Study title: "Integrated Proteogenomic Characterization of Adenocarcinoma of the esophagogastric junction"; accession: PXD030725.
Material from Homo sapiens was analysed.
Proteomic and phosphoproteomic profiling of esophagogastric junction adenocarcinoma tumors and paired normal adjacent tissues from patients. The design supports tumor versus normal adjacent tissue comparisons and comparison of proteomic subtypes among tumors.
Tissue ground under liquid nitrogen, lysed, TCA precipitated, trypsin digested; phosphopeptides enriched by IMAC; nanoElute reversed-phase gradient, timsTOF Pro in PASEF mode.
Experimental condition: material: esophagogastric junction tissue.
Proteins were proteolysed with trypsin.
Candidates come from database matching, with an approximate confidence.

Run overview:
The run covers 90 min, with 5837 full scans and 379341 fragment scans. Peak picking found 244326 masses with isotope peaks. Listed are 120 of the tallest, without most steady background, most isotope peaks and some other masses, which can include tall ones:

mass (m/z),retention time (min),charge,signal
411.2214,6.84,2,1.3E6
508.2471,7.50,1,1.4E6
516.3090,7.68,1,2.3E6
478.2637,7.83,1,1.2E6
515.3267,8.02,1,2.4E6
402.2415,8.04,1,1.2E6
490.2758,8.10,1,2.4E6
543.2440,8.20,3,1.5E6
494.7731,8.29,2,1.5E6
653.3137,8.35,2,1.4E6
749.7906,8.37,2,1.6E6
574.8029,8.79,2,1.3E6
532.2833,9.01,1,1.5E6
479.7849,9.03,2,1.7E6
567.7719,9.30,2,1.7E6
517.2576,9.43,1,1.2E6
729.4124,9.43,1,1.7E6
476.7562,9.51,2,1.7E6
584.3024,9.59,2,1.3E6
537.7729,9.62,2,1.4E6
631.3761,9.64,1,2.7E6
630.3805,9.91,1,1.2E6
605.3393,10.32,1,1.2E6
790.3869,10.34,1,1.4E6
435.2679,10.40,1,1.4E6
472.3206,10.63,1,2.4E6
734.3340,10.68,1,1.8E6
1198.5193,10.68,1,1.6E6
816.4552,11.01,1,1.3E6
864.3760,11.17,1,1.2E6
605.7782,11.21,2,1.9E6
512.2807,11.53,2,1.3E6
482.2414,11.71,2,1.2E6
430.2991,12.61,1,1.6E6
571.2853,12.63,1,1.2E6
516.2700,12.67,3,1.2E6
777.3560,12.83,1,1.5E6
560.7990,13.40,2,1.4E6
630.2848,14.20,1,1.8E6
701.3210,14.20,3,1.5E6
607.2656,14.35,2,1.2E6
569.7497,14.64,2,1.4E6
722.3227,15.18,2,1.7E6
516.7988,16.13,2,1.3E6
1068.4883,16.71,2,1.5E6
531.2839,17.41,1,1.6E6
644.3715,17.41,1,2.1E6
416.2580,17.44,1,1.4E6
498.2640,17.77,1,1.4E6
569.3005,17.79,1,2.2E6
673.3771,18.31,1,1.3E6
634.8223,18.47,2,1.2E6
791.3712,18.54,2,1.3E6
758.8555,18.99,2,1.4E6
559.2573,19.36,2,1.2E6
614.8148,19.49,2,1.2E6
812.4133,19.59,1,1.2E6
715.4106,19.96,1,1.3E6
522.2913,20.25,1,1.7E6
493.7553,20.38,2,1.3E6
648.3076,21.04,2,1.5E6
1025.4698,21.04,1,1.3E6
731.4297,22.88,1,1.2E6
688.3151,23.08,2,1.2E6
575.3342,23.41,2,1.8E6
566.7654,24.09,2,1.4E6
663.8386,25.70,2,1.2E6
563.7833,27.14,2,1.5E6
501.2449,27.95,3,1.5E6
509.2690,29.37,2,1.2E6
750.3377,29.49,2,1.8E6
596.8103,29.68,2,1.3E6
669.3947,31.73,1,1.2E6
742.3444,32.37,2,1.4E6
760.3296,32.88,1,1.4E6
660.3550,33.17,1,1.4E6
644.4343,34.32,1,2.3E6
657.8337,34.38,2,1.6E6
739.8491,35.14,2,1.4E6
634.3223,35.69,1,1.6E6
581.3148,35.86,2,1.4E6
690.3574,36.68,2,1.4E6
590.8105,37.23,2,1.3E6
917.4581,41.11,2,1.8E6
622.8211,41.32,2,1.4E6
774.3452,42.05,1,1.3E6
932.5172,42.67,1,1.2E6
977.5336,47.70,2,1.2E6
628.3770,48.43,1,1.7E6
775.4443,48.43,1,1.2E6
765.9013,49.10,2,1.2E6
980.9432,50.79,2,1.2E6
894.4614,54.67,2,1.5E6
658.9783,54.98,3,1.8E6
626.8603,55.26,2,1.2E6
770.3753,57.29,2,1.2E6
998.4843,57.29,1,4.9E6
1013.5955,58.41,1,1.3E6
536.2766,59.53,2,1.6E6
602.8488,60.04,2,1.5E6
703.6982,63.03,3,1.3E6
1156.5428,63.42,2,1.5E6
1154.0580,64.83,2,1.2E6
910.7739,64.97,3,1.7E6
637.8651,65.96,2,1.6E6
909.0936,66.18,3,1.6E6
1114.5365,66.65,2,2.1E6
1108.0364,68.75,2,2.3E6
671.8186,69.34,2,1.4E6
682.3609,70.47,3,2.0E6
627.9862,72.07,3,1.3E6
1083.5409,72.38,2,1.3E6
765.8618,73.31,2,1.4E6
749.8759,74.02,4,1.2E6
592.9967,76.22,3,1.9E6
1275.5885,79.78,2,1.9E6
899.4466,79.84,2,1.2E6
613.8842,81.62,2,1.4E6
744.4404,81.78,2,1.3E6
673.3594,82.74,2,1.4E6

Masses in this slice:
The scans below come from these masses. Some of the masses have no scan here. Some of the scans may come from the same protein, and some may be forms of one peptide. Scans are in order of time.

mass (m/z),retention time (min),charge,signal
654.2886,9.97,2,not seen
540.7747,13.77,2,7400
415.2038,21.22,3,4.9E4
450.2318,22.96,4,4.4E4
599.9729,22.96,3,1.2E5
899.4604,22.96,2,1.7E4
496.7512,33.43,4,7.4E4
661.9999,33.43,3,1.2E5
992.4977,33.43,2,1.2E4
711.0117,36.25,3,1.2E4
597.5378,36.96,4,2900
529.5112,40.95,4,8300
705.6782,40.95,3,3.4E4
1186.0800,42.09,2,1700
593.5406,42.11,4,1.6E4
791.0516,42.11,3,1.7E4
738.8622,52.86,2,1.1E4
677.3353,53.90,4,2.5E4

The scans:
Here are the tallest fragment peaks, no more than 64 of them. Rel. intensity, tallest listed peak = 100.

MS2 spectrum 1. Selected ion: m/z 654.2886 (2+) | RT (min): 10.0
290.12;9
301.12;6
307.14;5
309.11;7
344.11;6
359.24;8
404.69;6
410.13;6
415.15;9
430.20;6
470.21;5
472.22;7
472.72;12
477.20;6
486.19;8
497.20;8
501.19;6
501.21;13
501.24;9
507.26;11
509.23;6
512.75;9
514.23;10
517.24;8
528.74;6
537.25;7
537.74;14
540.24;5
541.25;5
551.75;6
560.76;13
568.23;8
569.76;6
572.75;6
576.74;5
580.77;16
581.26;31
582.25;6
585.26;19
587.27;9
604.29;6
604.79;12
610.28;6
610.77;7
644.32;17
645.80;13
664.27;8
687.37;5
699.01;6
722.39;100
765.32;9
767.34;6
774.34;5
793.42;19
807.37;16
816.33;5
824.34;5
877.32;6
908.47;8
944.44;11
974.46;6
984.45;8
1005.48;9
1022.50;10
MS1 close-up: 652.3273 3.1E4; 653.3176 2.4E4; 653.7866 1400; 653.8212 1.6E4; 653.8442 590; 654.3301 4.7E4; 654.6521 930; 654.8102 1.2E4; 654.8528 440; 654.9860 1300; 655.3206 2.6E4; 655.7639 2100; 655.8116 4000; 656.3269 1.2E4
Sequence: FSEHYHSLC(cam)K 99%
Annotated peaks: y5 644.32, y9²⁺ 580.77, y6 807.37, b4 501.21, y7²⁺ 472.72, y4 507.26, y7 944.44, y2-NH3 290.12, b8²⁺ 501.24, b5 664.27, y8²⁺ 537.25, y8-NH3²⁺ 528.74, y2 307.14

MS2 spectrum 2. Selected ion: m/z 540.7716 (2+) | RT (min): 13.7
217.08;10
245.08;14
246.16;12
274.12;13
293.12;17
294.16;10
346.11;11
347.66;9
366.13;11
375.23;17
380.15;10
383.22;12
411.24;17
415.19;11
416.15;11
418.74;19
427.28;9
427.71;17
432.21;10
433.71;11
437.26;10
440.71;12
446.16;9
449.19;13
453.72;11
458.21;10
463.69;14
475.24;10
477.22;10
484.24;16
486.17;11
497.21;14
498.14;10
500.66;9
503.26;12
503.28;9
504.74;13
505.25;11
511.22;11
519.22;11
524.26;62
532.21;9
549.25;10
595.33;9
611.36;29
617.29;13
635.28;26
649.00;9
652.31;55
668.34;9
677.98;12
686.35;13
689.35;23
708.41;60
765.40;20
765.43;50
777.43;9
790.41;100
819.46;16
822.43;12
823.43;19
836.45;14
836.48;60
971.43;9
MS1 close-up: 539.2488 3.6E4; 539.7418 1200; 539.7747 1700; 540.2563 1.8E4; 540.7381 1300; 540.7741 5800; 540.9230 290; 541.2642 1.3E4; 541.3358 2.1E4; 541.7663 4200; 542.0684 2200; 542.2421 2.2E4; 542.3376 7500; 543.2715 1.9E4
Sequence: DEAGPSIVHR 99%
Annotated peaks: y6 708.41, y8 836.48, y7 765.43, y5 611.36, y8²⁺ 418.74, y3 411.24, y8-NH3 819.46, b2 245.08, y7²⁺ 383.22, b9²⁺ 453.72, a2 217.08

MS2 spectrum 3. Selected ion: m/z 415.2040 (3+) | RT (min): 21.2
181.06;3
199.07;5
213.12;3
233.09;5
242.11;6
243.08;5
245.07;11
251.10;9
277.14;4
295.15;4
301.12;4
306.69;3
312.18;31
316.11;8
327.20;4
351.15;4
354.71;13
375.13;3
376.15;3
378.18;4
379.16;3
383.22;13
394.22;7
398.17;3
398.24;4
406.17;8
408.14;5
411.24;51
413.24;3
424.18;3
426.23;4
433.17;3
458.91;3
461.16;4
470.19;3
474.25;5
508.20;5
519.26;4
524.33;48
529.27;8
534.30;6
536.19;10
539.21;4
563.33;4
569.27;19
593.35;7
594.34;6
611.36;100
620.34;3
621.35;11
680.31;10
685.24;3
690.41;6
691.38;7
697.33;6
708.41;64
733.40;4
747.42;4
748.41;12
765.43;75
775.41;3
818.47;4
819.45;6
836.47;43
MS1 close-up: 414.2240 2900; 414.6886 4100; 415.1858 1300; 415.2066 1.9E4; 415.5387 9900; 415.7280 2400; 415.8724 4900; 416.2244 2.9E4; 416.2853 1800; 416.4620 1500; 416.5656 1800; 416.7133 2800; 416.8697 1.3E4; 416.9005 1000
Compared with scan 2, this peptide measures about 163.06 Da heavier. Recurring here: scan 2's y3, y5, y6, y7, y7²⁺ and y8. Shifted by that mass: scan 2's b2 to 408.14 (b3 here).
Sequence: YDEAGPSIVHR 99%
Annotated peaks: y5 611.36, y7 765.43, y6 708.41, y3 411.24, y4 524.33, y8 836.47, y2 312.18, y6²⁺ 354.71, y7²⁺ 383.22, y7-NH3 748.41, b5 536.19, a2 251.10, internal DEA 316.11, y3-NH3 394.22, y6-NH3 691.38, y5-H2O 593.35, y5-NH3 594.34, y6-H2O 690.41, internal GPS 242.11, internal PSIVH 534.30, b3 408.14, y9-H2O²⁺ 474.25, a5 508.20, y7-H2O 747.42, b4-H2O 461.16, y2-NH3 295.15

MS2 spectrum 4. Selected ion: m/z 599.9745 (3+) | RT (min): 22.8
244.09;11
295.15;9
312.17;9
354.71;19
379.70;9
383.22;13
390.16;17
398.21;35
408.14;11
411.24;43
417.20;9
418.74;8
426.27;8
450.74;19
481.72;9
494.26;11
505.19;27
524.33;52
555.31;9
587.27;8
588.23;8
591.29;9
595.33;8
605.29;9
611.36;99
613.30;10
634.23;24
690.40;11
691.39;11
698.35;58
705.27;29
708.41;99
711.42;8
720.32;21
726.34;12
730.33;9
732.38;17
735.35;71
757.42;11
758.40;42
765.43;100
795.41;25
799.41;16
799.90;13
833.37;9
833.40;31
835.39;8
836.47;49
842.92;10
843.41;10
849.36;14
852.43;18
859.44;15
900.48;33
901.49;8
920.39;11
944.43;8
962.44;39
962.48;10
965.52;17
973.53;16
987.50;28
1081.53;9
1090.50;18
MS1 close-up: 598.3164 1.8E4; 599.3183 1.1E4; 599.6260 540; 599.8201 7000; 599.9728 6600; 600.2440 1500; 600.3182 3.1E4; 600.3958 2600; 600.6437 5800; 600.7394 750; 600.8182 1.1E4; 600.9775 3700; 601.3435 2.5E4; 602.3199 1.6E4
Relative to scan 3, this peptide measures about 554.31 Da heavier. The peaks in common include scan 3's y3, y4, y5, y6, y6²⁺, y7, y7²⁺ and y8. Moved by the same mass: that scan's b3 to 962.44 (b8 here), b5 to 1090.50 (b10 here).
Sequence: ISKPEYDEAGPSIVHR 99%
Annotated peaks: y7 765.43, y5 611.36, y6 708.41, y13²⁺ 735.35, y4 524.33, y8 836.47, y3 411.24, b8 962.44, b7 833.40, internal PEYDEA 705.27, internal PEYD 505.19, internal PEYDE 634.23, y6²⁺ 354.71, b10 1090.50, internal PEY 390.16, y9 965.52, y14²⁺ 799.41, y7²⁺ 383.22, y13-H2O²⁺ 726.34, y6-NH3 691.39, y6-H2O 690.40, y15²⁺ 842.92, y11-H2O²⁺ 613.30, y2-NH3 295.15, b7²⁺ 417.20, y2 312.17, b8²⁺ 481.72, b5 555.31, b4 426.27, y8²⁺ 418.74, b8-H2O 944.43

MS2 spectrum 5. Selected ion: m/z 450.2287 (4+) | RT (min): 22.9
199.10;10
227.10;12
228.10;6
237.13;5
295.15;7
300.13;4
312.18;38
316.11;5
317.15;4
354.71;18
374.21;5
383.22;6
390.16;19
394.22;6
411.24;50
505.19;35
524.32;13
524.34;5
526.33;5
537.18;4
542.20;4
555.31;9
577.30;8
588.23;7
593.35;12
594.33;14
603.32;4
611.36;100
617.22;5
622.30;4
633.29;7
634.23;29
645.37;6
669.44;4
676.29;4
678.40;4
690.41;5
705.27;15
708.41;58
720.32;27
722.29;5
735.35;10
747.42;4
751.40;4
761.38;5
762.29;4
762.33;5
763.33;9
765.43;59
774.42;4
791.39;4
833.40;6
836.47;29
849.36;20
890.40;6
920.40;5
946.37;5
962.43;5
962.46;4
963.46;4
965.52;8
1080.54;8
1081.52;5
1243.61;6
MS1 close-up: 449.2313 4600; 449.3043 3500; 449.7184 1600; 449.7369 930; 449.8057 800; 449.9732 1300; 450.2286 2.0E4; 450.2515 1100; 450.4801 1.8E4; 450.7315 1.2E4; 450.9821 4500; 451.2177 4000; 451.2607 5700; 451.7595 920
Same neutral mass as scan 4, in a different charge state and at about the same time. Recurring here: that scan's y5, y6, y6²⁺, y7, y7²⁺, y8, y9 and y13²⁺.
Sequence: ISKPEYDEAGPSIVHR 99%
Annotated peaks: y5 611.36, y7 765.43, y6 708.41, y3 411.24, y2 312.18, internal PEYD 505.19, y8 836.47, internal PEYDE 634.23, internal PEY 390.16, y6²⁺ 354.71, internal PEYDEA 705.27, y5-NH3 594.33, y4 524.32, y5-H2O 593.35, internal PE 227.10, y13²⁺ 735.35, b5 555.31, y9 965.52, y10 1080.54, y2-NH3 295.15, y7²⁺ 383.22, y11 1243.61, b7 833.40, y3-NH3 394.22, b8 962.43, internal VH 237.13, internal DEA 316.11, y7-H2O²⁺ 374.21, y11²⁺ 622.30, internal EYDE 537.18, y7-H2O 747.42

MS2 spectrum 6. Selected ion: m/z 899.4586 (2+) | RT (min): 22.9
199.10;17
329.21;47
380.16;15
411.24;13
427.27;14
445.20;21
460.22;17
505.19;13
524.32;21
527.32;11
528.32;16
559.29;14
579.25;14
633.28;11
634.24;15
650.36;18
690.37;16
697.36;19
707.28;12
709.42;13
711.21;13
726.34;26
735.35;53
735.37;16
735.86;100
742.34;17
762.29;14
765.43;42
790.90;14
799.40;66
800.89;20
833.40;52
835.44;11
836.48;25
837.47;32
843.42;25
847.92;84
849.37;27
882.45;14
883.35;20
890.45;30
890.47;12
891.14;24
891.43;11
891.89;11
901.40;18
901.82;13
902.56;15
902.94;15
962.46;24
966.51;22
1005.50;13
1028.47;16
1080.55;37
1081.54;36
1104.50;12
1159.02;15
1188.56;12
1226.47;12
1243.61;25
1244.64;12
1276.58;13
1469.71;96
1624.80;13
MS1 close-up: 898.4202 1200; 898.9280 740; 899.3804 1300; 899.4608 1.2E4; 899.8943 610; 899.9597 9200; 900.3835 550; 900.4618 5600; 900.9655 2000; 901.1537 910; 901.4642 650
The same neutral mass as scan 4, at another charge and at about the same time. Recurring here: that scan's b7, b8, y3, y4, y7, y8, y13²⁺ and y14²⁺.
Sequence: ISKPEYDEAGPSIVHR 99%
Annotated peaks: y13 1469.71, y14²⁺ 799.40, y13²⁺ 735.35, b7 833.40, b3 329.21, y7 765.43, y10 1080.55, prec-H2O²⁺ 890.45, y13-H2O²⁺ 726.34, y8 836.48, y11 1243.61, b8 962.46, y4 524.32, b14-NH3²⁺ 735.37, y14-NH3²⁺ 790.90, y3 411.24, internal PEYD 505.19

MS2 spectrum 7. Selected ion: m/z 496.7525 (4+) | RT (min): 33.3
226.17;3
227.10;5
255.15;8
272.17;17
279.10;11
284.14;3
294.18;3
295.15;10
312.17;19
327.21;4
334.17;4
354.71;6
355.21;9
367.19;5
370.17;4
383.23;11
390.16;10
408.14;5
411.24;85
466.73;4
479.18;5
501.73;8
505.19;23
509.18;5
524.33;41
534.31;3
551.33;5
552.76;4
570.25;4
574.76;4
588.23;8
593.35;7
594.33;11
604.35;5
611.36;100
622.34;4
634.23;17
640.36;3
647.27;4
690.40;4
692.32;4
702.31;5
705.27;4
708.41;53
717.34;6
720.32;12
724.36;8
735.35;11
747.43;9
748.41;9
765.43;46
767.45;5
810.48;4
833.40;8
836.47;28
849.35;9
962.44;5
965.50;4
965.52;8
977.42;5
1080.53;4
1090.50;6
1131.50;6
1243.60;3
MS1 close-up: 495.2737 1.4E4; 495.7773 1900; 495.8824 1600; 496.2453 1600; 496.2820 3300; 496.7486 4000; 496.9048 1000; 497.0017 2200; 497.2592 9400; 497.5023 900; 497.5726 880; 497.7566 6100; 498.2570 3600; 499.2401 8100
Compared with scan 6, this peptide measures about 186.08 Da heavier. Shared peaks include that scan's y3, y4, y7, y8, y10, y11 and y13²⁺.
Sequence: WISKPEYDEAGPSIVHR 99%
Annotated peaks: y5 611.36, y3 411.24, y6 708.41, y7 765.43, y4 524.33, y8 836.47, internal PEYD 505.19, y2 312.17, internal PEYDE 634.23, a2 272.17, y13²⁺ 735.35, b5-H2O 594.33, internal YD 279.10, y7²⁺ 383.23, y2-NH3 295.15, y7-H2O 747.43, y7-NH3 748.41, y9 965.52, b6-NH3 724.36, b8-NH3²⁺ 501.73, y5-H2O 593.35, y6²⁺ 354.71, b9-NH3 1131.50, internal EYD 408.14, y6-H2O 690.40, internal PEYDEA 705.27, y10 1080.53, b9²⁺ 574.76, y11 1243.60

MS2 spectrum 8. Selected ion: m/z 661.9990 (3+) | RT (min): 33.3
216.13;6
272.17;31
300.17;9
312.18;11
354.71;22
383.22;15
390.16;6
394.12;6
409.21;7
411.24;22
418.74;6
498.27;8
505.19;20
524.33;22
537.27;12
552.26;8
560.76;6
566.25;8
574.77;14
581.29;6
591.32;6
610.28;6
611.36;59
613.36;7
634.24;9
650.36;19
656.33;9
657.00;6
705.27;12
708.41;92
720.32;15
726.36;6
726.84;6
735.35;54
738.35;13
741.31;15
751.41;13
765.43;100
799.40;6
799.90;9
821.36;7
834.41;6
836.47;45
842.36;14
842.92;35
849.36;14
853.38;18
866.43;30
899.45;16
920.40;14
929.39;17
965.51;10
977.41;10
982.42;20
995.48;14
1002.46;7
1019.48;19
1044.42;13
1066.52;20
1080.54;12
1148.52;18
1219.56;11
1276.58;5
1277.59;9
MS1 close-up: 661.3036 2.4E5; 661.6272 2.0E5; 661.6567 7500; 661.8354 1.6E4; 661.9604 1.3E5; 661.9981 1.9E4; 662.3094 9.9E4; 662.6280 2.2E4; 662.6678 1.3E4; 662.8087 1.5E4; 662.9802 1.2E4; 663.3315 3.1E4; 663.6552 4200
Same neutral mass as scan 7, in a different charge state and at about the same time. Recurring here: scan 7's y6, y6²⁺, y7, y7²⁺, y8, y9, y10 and y13²⁺.
Sequence: WISKPEYDEAGPSIVHR 99%
Annotated peaks: y7 765.43, y6 708.41, y5 611.36, y13²⁺ 735.35, y8 836.47, y15²⁺ 842.92, a2 272.17, y6²⁺ 354.71, y3 411.24, y4 524.33, internal PEYD 505.19, b8 1019.48, b9 1148.52, y16²⁺ 899.45, y7²⁺ 383.22, b9²⁺ 574.77, y10 1080.54, internal PEYDEA 705.27, y2 312.18, b10 1219.56, y9 965.51, y14²⁺ isotope 799.90, internal PEYDE 634.24, prec-NH3³⁺ 656.33, b2 300.17, b9-NH3²⁺ 566.25, b4-NH3 498.27, b8-NH3 1002.46, y13-NH3²⁺ 726.84, y8²⁺ 418.74, y15-NH3²⁺ 834.41, y13-H2O²⁺ 726.36, y14²⁺ 799.40, b10²⁺ 610.28, internal SK 216.13, internal PEY 390.16, b11 1276.58

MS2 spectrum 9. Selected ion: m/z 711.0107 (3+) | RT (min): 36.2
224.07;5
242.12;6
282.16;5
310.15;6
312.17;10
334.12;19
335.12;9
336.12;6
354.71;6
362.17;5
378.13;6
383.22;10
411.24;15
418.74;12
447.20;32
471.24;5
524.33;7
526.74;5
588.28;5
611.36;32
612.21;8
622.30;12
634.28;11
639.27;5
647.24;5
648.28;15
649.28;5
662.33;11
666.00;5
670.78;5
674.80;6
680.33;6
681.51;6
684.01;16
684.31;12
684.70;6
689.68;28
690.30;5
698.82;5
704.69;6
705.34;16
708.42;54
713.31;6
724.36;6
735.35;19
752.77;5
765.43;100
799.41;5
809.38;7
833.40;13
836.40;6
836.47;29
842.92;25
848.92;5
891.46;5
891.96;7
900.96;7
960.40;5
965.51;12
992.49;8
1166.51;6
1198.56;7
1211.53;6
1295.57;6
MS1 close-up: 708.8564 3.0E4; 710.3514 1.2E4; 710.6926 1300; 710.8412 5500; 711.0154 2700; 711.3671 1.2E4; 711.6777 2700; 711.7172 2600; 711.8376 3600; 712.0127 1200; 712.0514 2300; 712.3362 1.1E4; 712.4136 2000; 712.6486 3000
Relative to scan 7, this peptide measures about 147.03 Da heavier. The peaks in common include that scan's y5, y6, y6²⁺, y7, y7²⁺, y8, y9 and y13²⁺. Shifted by that mass, divided by the ion's charge: scan 7's b9²⁺ to 648.28 (b10²⁺ here).
Sequence: M(ox)WISKPEYDEAGPSIVHR 95%; else MW(ox)ISKPEYDEAGPSIVHR 5%
Localization is not certain.
Annotated peaks under the best match: y7 765.43, y6 708.42, y5 611.36, b3 447.20, y8 836.47, y15²⁺ 842.92, b2 334.12, y13²⁺ 735.35, prec-NH3³⁺ 705.34, y3 411.24, b10²⁺ 648.28, y11²⁺ 622.30, y8²⁺ 418.74, y9 965.51, b5 662.33, y2 312.17, y7²⁺ 383.22, y17²⁺ 992.49, y4 524.33, b11-H2O²⁺ 674.80, b9 1166.51, y6²⁺ 354.71, b10 1295.57, b10-H2O²⁺ 639.27, y14²⁺ 799.41

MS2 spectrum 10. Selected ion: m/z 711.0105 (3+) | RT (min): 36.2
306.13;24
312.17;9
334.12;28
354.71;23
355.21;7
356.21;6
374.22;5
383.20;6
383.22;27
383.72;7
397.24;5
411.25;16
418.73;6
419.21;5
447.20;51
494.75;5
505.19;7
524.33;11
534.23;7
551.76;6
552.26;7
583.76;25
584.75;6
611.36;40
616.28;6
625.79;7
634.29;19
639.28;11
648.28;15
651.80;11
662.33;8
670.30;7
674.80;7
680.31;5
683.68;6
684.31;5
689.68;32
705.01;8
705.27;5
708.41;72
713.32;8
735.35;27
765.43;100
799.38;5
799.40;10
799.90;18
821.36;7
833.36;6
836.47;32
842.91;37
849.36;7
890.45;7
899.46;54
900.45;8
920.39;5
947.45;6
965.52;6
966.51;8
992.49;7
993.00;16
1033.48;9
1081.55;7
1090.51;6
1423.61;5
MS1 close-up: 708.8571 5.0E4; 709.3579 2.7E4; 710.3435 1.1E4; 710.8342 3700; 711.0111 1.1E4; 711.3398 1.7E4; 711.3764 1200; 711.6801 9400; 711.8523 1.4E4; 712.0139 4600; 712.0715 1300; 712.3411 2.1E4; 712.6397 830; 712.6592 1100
Same precursor as scan 9 and at about the same time. Recurring here: that scan's y7²⁺, y8, y8²⁺, y9, y13²⁺, y14²⁺, y15²⁺ and y17²⁺.
Sequence: M(ox)WISKPEYDEAGPSIVHR 98%
Annotated peaks: y7 765.43, y6 708.41, y16²⁺ 899.46, b3 447.20, y5 611.36, y15²⁺ 842.91, y8 836.47, prec-CH4SO³⁺ 689.68, b2 334.12, y13²⁺ 735.35, y7²⁺ 383.22, b9²⁺ 583.76, a2 306.13, y6²⁺ 354.71, y14²⁺ isotope 799.90, y17²⁺ isotope 993.00, y3 411.25, b10²⁺ 648.28, b10-H2O²⁺ 639.28, y4 524.33, y14²⁺ 799.40, y2 312.17, b8-H2O 1033.48, prec-H2O³⁺ 705.01, b5 662.33, b11-H2O²⁺ 674.80, y17²⁺ 992.49, b4 534.23, y16-H2O²⁺ 890.45, y8²⁺ 418.73, b3-CH4SO 383.20, y9 965.52, internal PSIV 397.24, a3 419.21, b12 1423.61, y7-H2O²⁺ 374.22, internal PEYDEA 705.27

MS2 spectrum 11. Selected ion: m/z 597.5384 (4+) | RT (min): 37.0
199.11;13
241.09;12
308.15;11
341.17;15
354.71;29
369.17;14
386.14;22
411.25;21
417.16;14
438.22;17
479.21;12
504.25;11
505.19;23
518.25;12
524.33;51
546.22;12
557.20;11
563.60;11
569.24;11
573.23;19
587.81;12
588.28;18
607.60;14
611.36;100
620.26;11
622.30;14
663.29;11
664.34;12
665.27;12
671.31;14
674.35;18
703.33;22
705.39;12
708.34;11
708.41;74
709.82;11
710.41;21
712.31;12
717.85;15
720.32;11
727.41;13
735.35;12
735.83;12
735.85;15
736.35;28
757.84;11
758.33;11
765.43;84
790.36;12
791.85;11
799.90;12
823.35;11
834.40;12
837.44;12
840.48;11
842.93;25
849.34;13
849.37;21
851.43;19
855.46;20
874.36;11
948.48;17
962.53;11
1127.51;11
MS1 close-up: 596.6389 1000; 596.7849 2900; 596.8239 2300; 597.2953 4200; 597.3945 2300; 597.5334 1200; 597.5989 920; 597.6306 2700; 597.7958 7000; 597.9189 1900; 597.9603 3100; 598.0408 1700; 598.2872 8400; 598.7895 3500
Compared with scan 9, the neutral mass is about 256.11 Da heavier. The peaks in common include scan 9's y4, y5, y6, y6²⁺, y7, y11²⁺, y13²⁺ and y15²⁺. Shifted by that mass: scan 9's b3 to 703.33 (b5 here).
Sequence: QQM(ox)WISKPEYDEAGPSIVHR 80%; else QQMW(ox)ISKPEYDEAGPSIVHR 5%
Localization is not certain.
Annotated peaks under the best match: y5 611.36, y7 765.43, y6 708.41, y4 524.33, y6²⁺ 354.71, y15²⁺ 842.93, internal PEYD 505.19, b3-H2O 386.14, b5 703.33, y3 411.25, y9-NH3 948.48, y13²⁺ isotope 735.85, y11²⁺ 622.30, y15-NH3²⁺ 834.40, b6 790.36, y13²⁺ 735.35, b9-NH3 1127.51

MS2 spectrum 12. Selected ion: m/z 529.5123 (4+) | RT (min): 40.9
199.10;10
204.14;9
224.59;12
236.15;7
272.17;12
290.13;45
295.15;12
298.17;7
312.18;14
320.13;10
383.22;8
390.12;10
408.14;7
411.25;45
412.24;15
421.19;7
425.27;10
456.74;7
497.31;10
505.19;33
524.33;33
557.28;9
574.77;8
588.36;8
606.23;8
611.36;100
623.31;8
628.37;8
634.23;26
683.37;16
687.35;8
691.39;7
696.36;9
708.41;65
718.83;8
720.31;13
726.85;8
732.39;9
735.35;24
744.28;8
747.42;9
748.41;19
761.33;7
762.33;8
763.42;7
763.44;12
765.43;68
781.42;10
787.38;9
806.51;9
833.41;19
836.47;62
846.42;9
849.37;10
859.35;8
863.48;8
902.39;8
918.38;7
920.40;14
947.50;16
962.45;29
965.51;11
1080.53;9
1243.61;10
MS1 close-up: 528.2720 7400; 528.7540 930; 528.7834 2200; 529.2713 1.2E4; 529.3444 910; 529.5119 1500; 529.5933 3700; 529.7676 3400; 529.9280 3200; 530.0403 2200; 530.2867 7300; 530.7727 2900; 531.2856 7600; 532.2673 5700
Relative to scan 10, this peptide measures about 15.99 Da lighter. Shared peaks include that scan's y4, y5, y6, y7, y7²⁺, y8, y9 and y13²⁺.
Sequence: MWISKPEYDEAGPSIVHR 99%
Annotated peaks: y5 611.36, y7 765.43, y6 708.41, y8 836.47, a2 290.13, y3 411.25, internal PEYD 505.19, y4 524.33, b17-NH3²⁺ 962.45, internal PEYDE 634.23, y13²⁺ 735.35, y7-NH3 748.41, y9-H2O 947.50, y2 312.18, y2-NH3 295.15, y9 965.51, y11 1243.61, y10 1080.53, y7-H2O 747.42, y7²⁺ 383.22, y13-NH3²⁺ 726.85, internal EYD 408.14, internal PSI 298.17, y6-NH3 691.39

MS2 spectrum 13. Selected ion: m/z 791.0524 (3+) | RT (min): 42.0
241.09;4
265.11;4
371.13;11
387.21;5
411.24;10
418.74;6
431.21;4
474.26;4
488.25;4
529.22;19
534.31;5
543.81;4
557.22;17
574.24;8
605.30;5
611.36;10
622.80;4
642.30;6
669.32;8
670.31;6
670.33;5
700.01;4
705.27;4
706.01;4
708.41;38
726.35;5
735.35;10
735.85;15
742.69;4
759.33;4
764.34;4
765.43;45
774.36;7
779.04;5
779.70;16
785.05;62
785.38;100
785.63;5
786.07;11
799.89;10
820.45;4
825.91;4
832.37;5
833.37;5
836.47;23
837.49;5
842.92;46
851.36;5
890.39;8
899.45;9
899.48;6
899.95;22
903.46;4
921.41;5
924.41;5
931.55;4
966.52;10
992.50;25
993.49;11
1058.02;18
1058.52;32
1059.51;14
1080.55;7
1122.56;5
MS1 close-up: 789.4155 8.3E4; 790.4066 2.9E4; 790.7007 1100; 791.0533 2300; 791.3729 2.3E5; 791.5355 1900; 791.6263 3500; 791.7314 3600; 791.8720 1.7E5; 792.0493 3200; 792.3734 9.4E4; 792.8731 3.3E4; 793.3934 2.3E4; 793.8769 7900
Relative to scan 12, the neutral mass is about 256.12 Da heavier. Recurring here: that scan's y3, y5, y6, y7, y8, y10 and y13²⁺.
Sequence: QQMWISKPEYDEAGPSIVHR 99%
Annotated peaks: prec-NH3³⁺ 785.38, prec-H2O³⁺ 785.05, y15²⁺ 842.92, y7 765.43, y6 708.41, y18²⁺ isotope 1058.52, y17²⁺ 992.50, y8 836.47, y18²⁺ 1058.02, b4-NH3 557.22, y13²⁺ isotope 735.85, b3-NH3 371.13, y5 611.36, y3 411.24, y13²⁺ 735.35, y16²⁺ 899.45, b5-H2O 669.32, b4 574.24, b6 774.36, y10 1080.55, b5-NH3 670.31, y8²⁺ 418.74, y13-H2O²⁺ 726.35, internal PSIVH 534.31, b14²⁺ 832.37, b16²⁺ 924.41, b12-H2O²⁺ 759.33, internal MWI 431.21, internal PEYDEA 705.27, y9-H2O²⁺ 474.26

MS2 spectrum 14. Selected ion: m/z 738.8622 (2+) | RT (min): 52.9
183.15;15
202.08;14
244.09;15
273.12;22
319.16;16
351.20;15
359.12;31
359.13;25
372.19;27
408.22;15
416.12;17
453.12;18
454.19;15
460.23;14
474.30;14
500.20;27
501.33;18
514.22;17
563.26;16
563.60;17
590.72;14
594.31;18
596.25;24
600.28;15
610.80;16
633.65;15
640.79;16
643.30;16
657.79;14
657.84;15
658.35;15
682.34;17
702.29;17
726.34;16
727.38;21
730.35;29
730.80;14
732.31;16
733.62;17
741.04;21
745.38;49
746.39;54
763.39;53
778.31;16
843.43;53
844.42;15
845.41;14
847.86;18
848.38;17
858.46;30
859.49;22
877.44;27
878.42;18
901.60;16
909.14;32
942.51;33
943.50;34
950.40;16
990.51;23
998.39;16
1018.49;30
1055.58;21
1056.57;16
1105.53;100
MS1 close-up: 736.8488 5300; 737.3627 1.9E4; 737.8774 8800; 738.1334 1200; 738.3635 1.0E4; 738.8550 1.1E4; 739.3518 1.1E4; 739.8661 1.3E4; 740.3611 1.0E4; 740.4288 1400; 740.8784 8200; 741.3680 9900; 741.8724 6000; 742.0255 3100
Sequence: NSAVSC(cam)IPTDWVK 99%
Annotated peaks: y9 1105.53, y6 745.38, y8 1018.49, y7 858.46, prec-NH3²⁺ 730.35, b4 372.19, b3 273.12, y6-H2O 727.38, b2 202.08

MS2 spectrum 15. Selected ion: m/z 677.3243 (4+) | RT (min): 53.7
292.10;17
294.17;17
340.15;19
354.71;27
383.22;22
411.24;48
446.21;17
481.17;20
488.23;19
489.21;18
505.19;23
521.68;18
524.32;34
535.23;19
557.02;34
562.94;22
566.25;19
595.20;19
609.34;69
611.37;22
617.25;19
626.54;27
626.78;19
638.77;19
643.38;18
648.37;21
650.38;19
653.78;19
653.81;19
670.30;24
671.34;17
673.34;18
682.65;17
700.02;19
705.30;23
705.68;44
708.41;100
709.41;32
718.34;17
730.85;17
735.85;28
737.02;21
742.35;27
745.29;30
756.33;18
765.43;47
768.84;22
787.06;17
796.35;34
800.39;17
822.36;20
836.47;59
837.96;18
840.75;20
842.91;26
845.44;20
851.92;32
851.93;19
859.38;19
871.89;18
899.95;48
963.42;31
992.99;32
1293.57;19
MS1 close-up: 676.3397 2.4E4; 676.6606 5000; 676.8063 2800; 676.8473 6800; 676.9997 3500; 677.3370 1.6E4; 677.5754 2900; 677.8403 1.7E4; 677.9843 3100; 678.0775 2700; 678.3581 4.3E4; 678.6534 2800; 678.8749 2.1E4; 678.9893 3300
Compared with scan 13, this peptide measures about 335.13 Da heavier. Recurring here: scan 13's y3, y5, y6, y7, y8 and y15²⁺.
Sequence: STFQQMWISKPEYDEAGPSIVHR 90%
Annotated peaks: y6 708.41, y8 836.47, y3 411.24, y7 765.43, y18³⁺ 705.68, y6²⁺ 354.71, y15²⁺ 842.91, internal PEYD 505.19, b6-H2O 705.30, y5 611.37, y7²⁺ 383.22, internal FQQM 535.23, b4-H2O 446.21

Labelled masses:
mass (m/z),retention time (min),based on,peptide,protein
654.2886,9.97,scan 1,FSEHYHSLC(cam)K,MSH3
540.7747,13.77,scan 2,DEAGPSIVHR,ACTG2 (or a close relative)
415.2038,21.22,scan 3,YDEAGPSIVHR,ACTG2 (or a close relative)
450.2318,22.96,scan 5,ISKPEYDEAGPSIVHR,ACTG2
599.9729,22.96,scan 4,ISKPEYDEAGPSIVHR,ACTG2
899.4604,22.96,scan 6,ISKPEYDEAGPSIVHR,ACTG2
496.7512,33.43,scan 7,WISKPEYDEAGPSIVHR,ACTG2
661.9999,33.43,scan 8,WISKPEYDEAGPSIVHR,ACTG2
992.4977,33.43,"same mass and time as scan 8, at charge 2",WISKPEYDEAGPSIVHR,ACTG2
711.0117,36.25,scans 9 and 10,M(ox)WISKPEYDEAGPSIVHR,ACTG2
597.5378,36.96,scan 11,QQM(ox)WISKPEYDEAGPSIVHR (site uncertain),ACTG2
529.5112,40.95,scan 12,MWISKPEYDEAGPSIVHR,ACTG2
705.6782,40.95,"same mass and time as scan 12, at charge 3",MWISKPEYDEAGPSIVHR,ACTG2
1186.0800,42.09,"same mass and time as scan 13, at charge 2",QQMWISKPEYDEAGPSIVHR,ACTG2
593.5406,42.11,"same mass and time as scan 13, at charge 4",QQMWISKPEYDEAGPSIVHR,ACTG2
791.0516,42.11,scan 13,QQMWISKPEYDEAGPSIVHR,ACTG2
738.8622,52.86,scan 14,NSAVSC(cam)IPTDWVK,MSH3
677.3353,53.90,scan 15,STFQQMWISKPEYDEAGPSIVHR,ACTG2

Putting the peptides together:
- Scans 1 and 14: 2 peptides of DNA mismatch repair protein Msh3 (MSH3, P20585). These scans cover residues 758-770 and 814-823 of its 1137 residues.
- Scans 2, 3, 4, 5, 6, 7, 8, 9, 10, 11, 12, 13 and 15: 7 peptides of Actin, gamma-enteric smooth muscle (ACTG2, P63267). These scans cover residues 351-373 of its 376 residues. 2 of the peptides could also come from a close relative.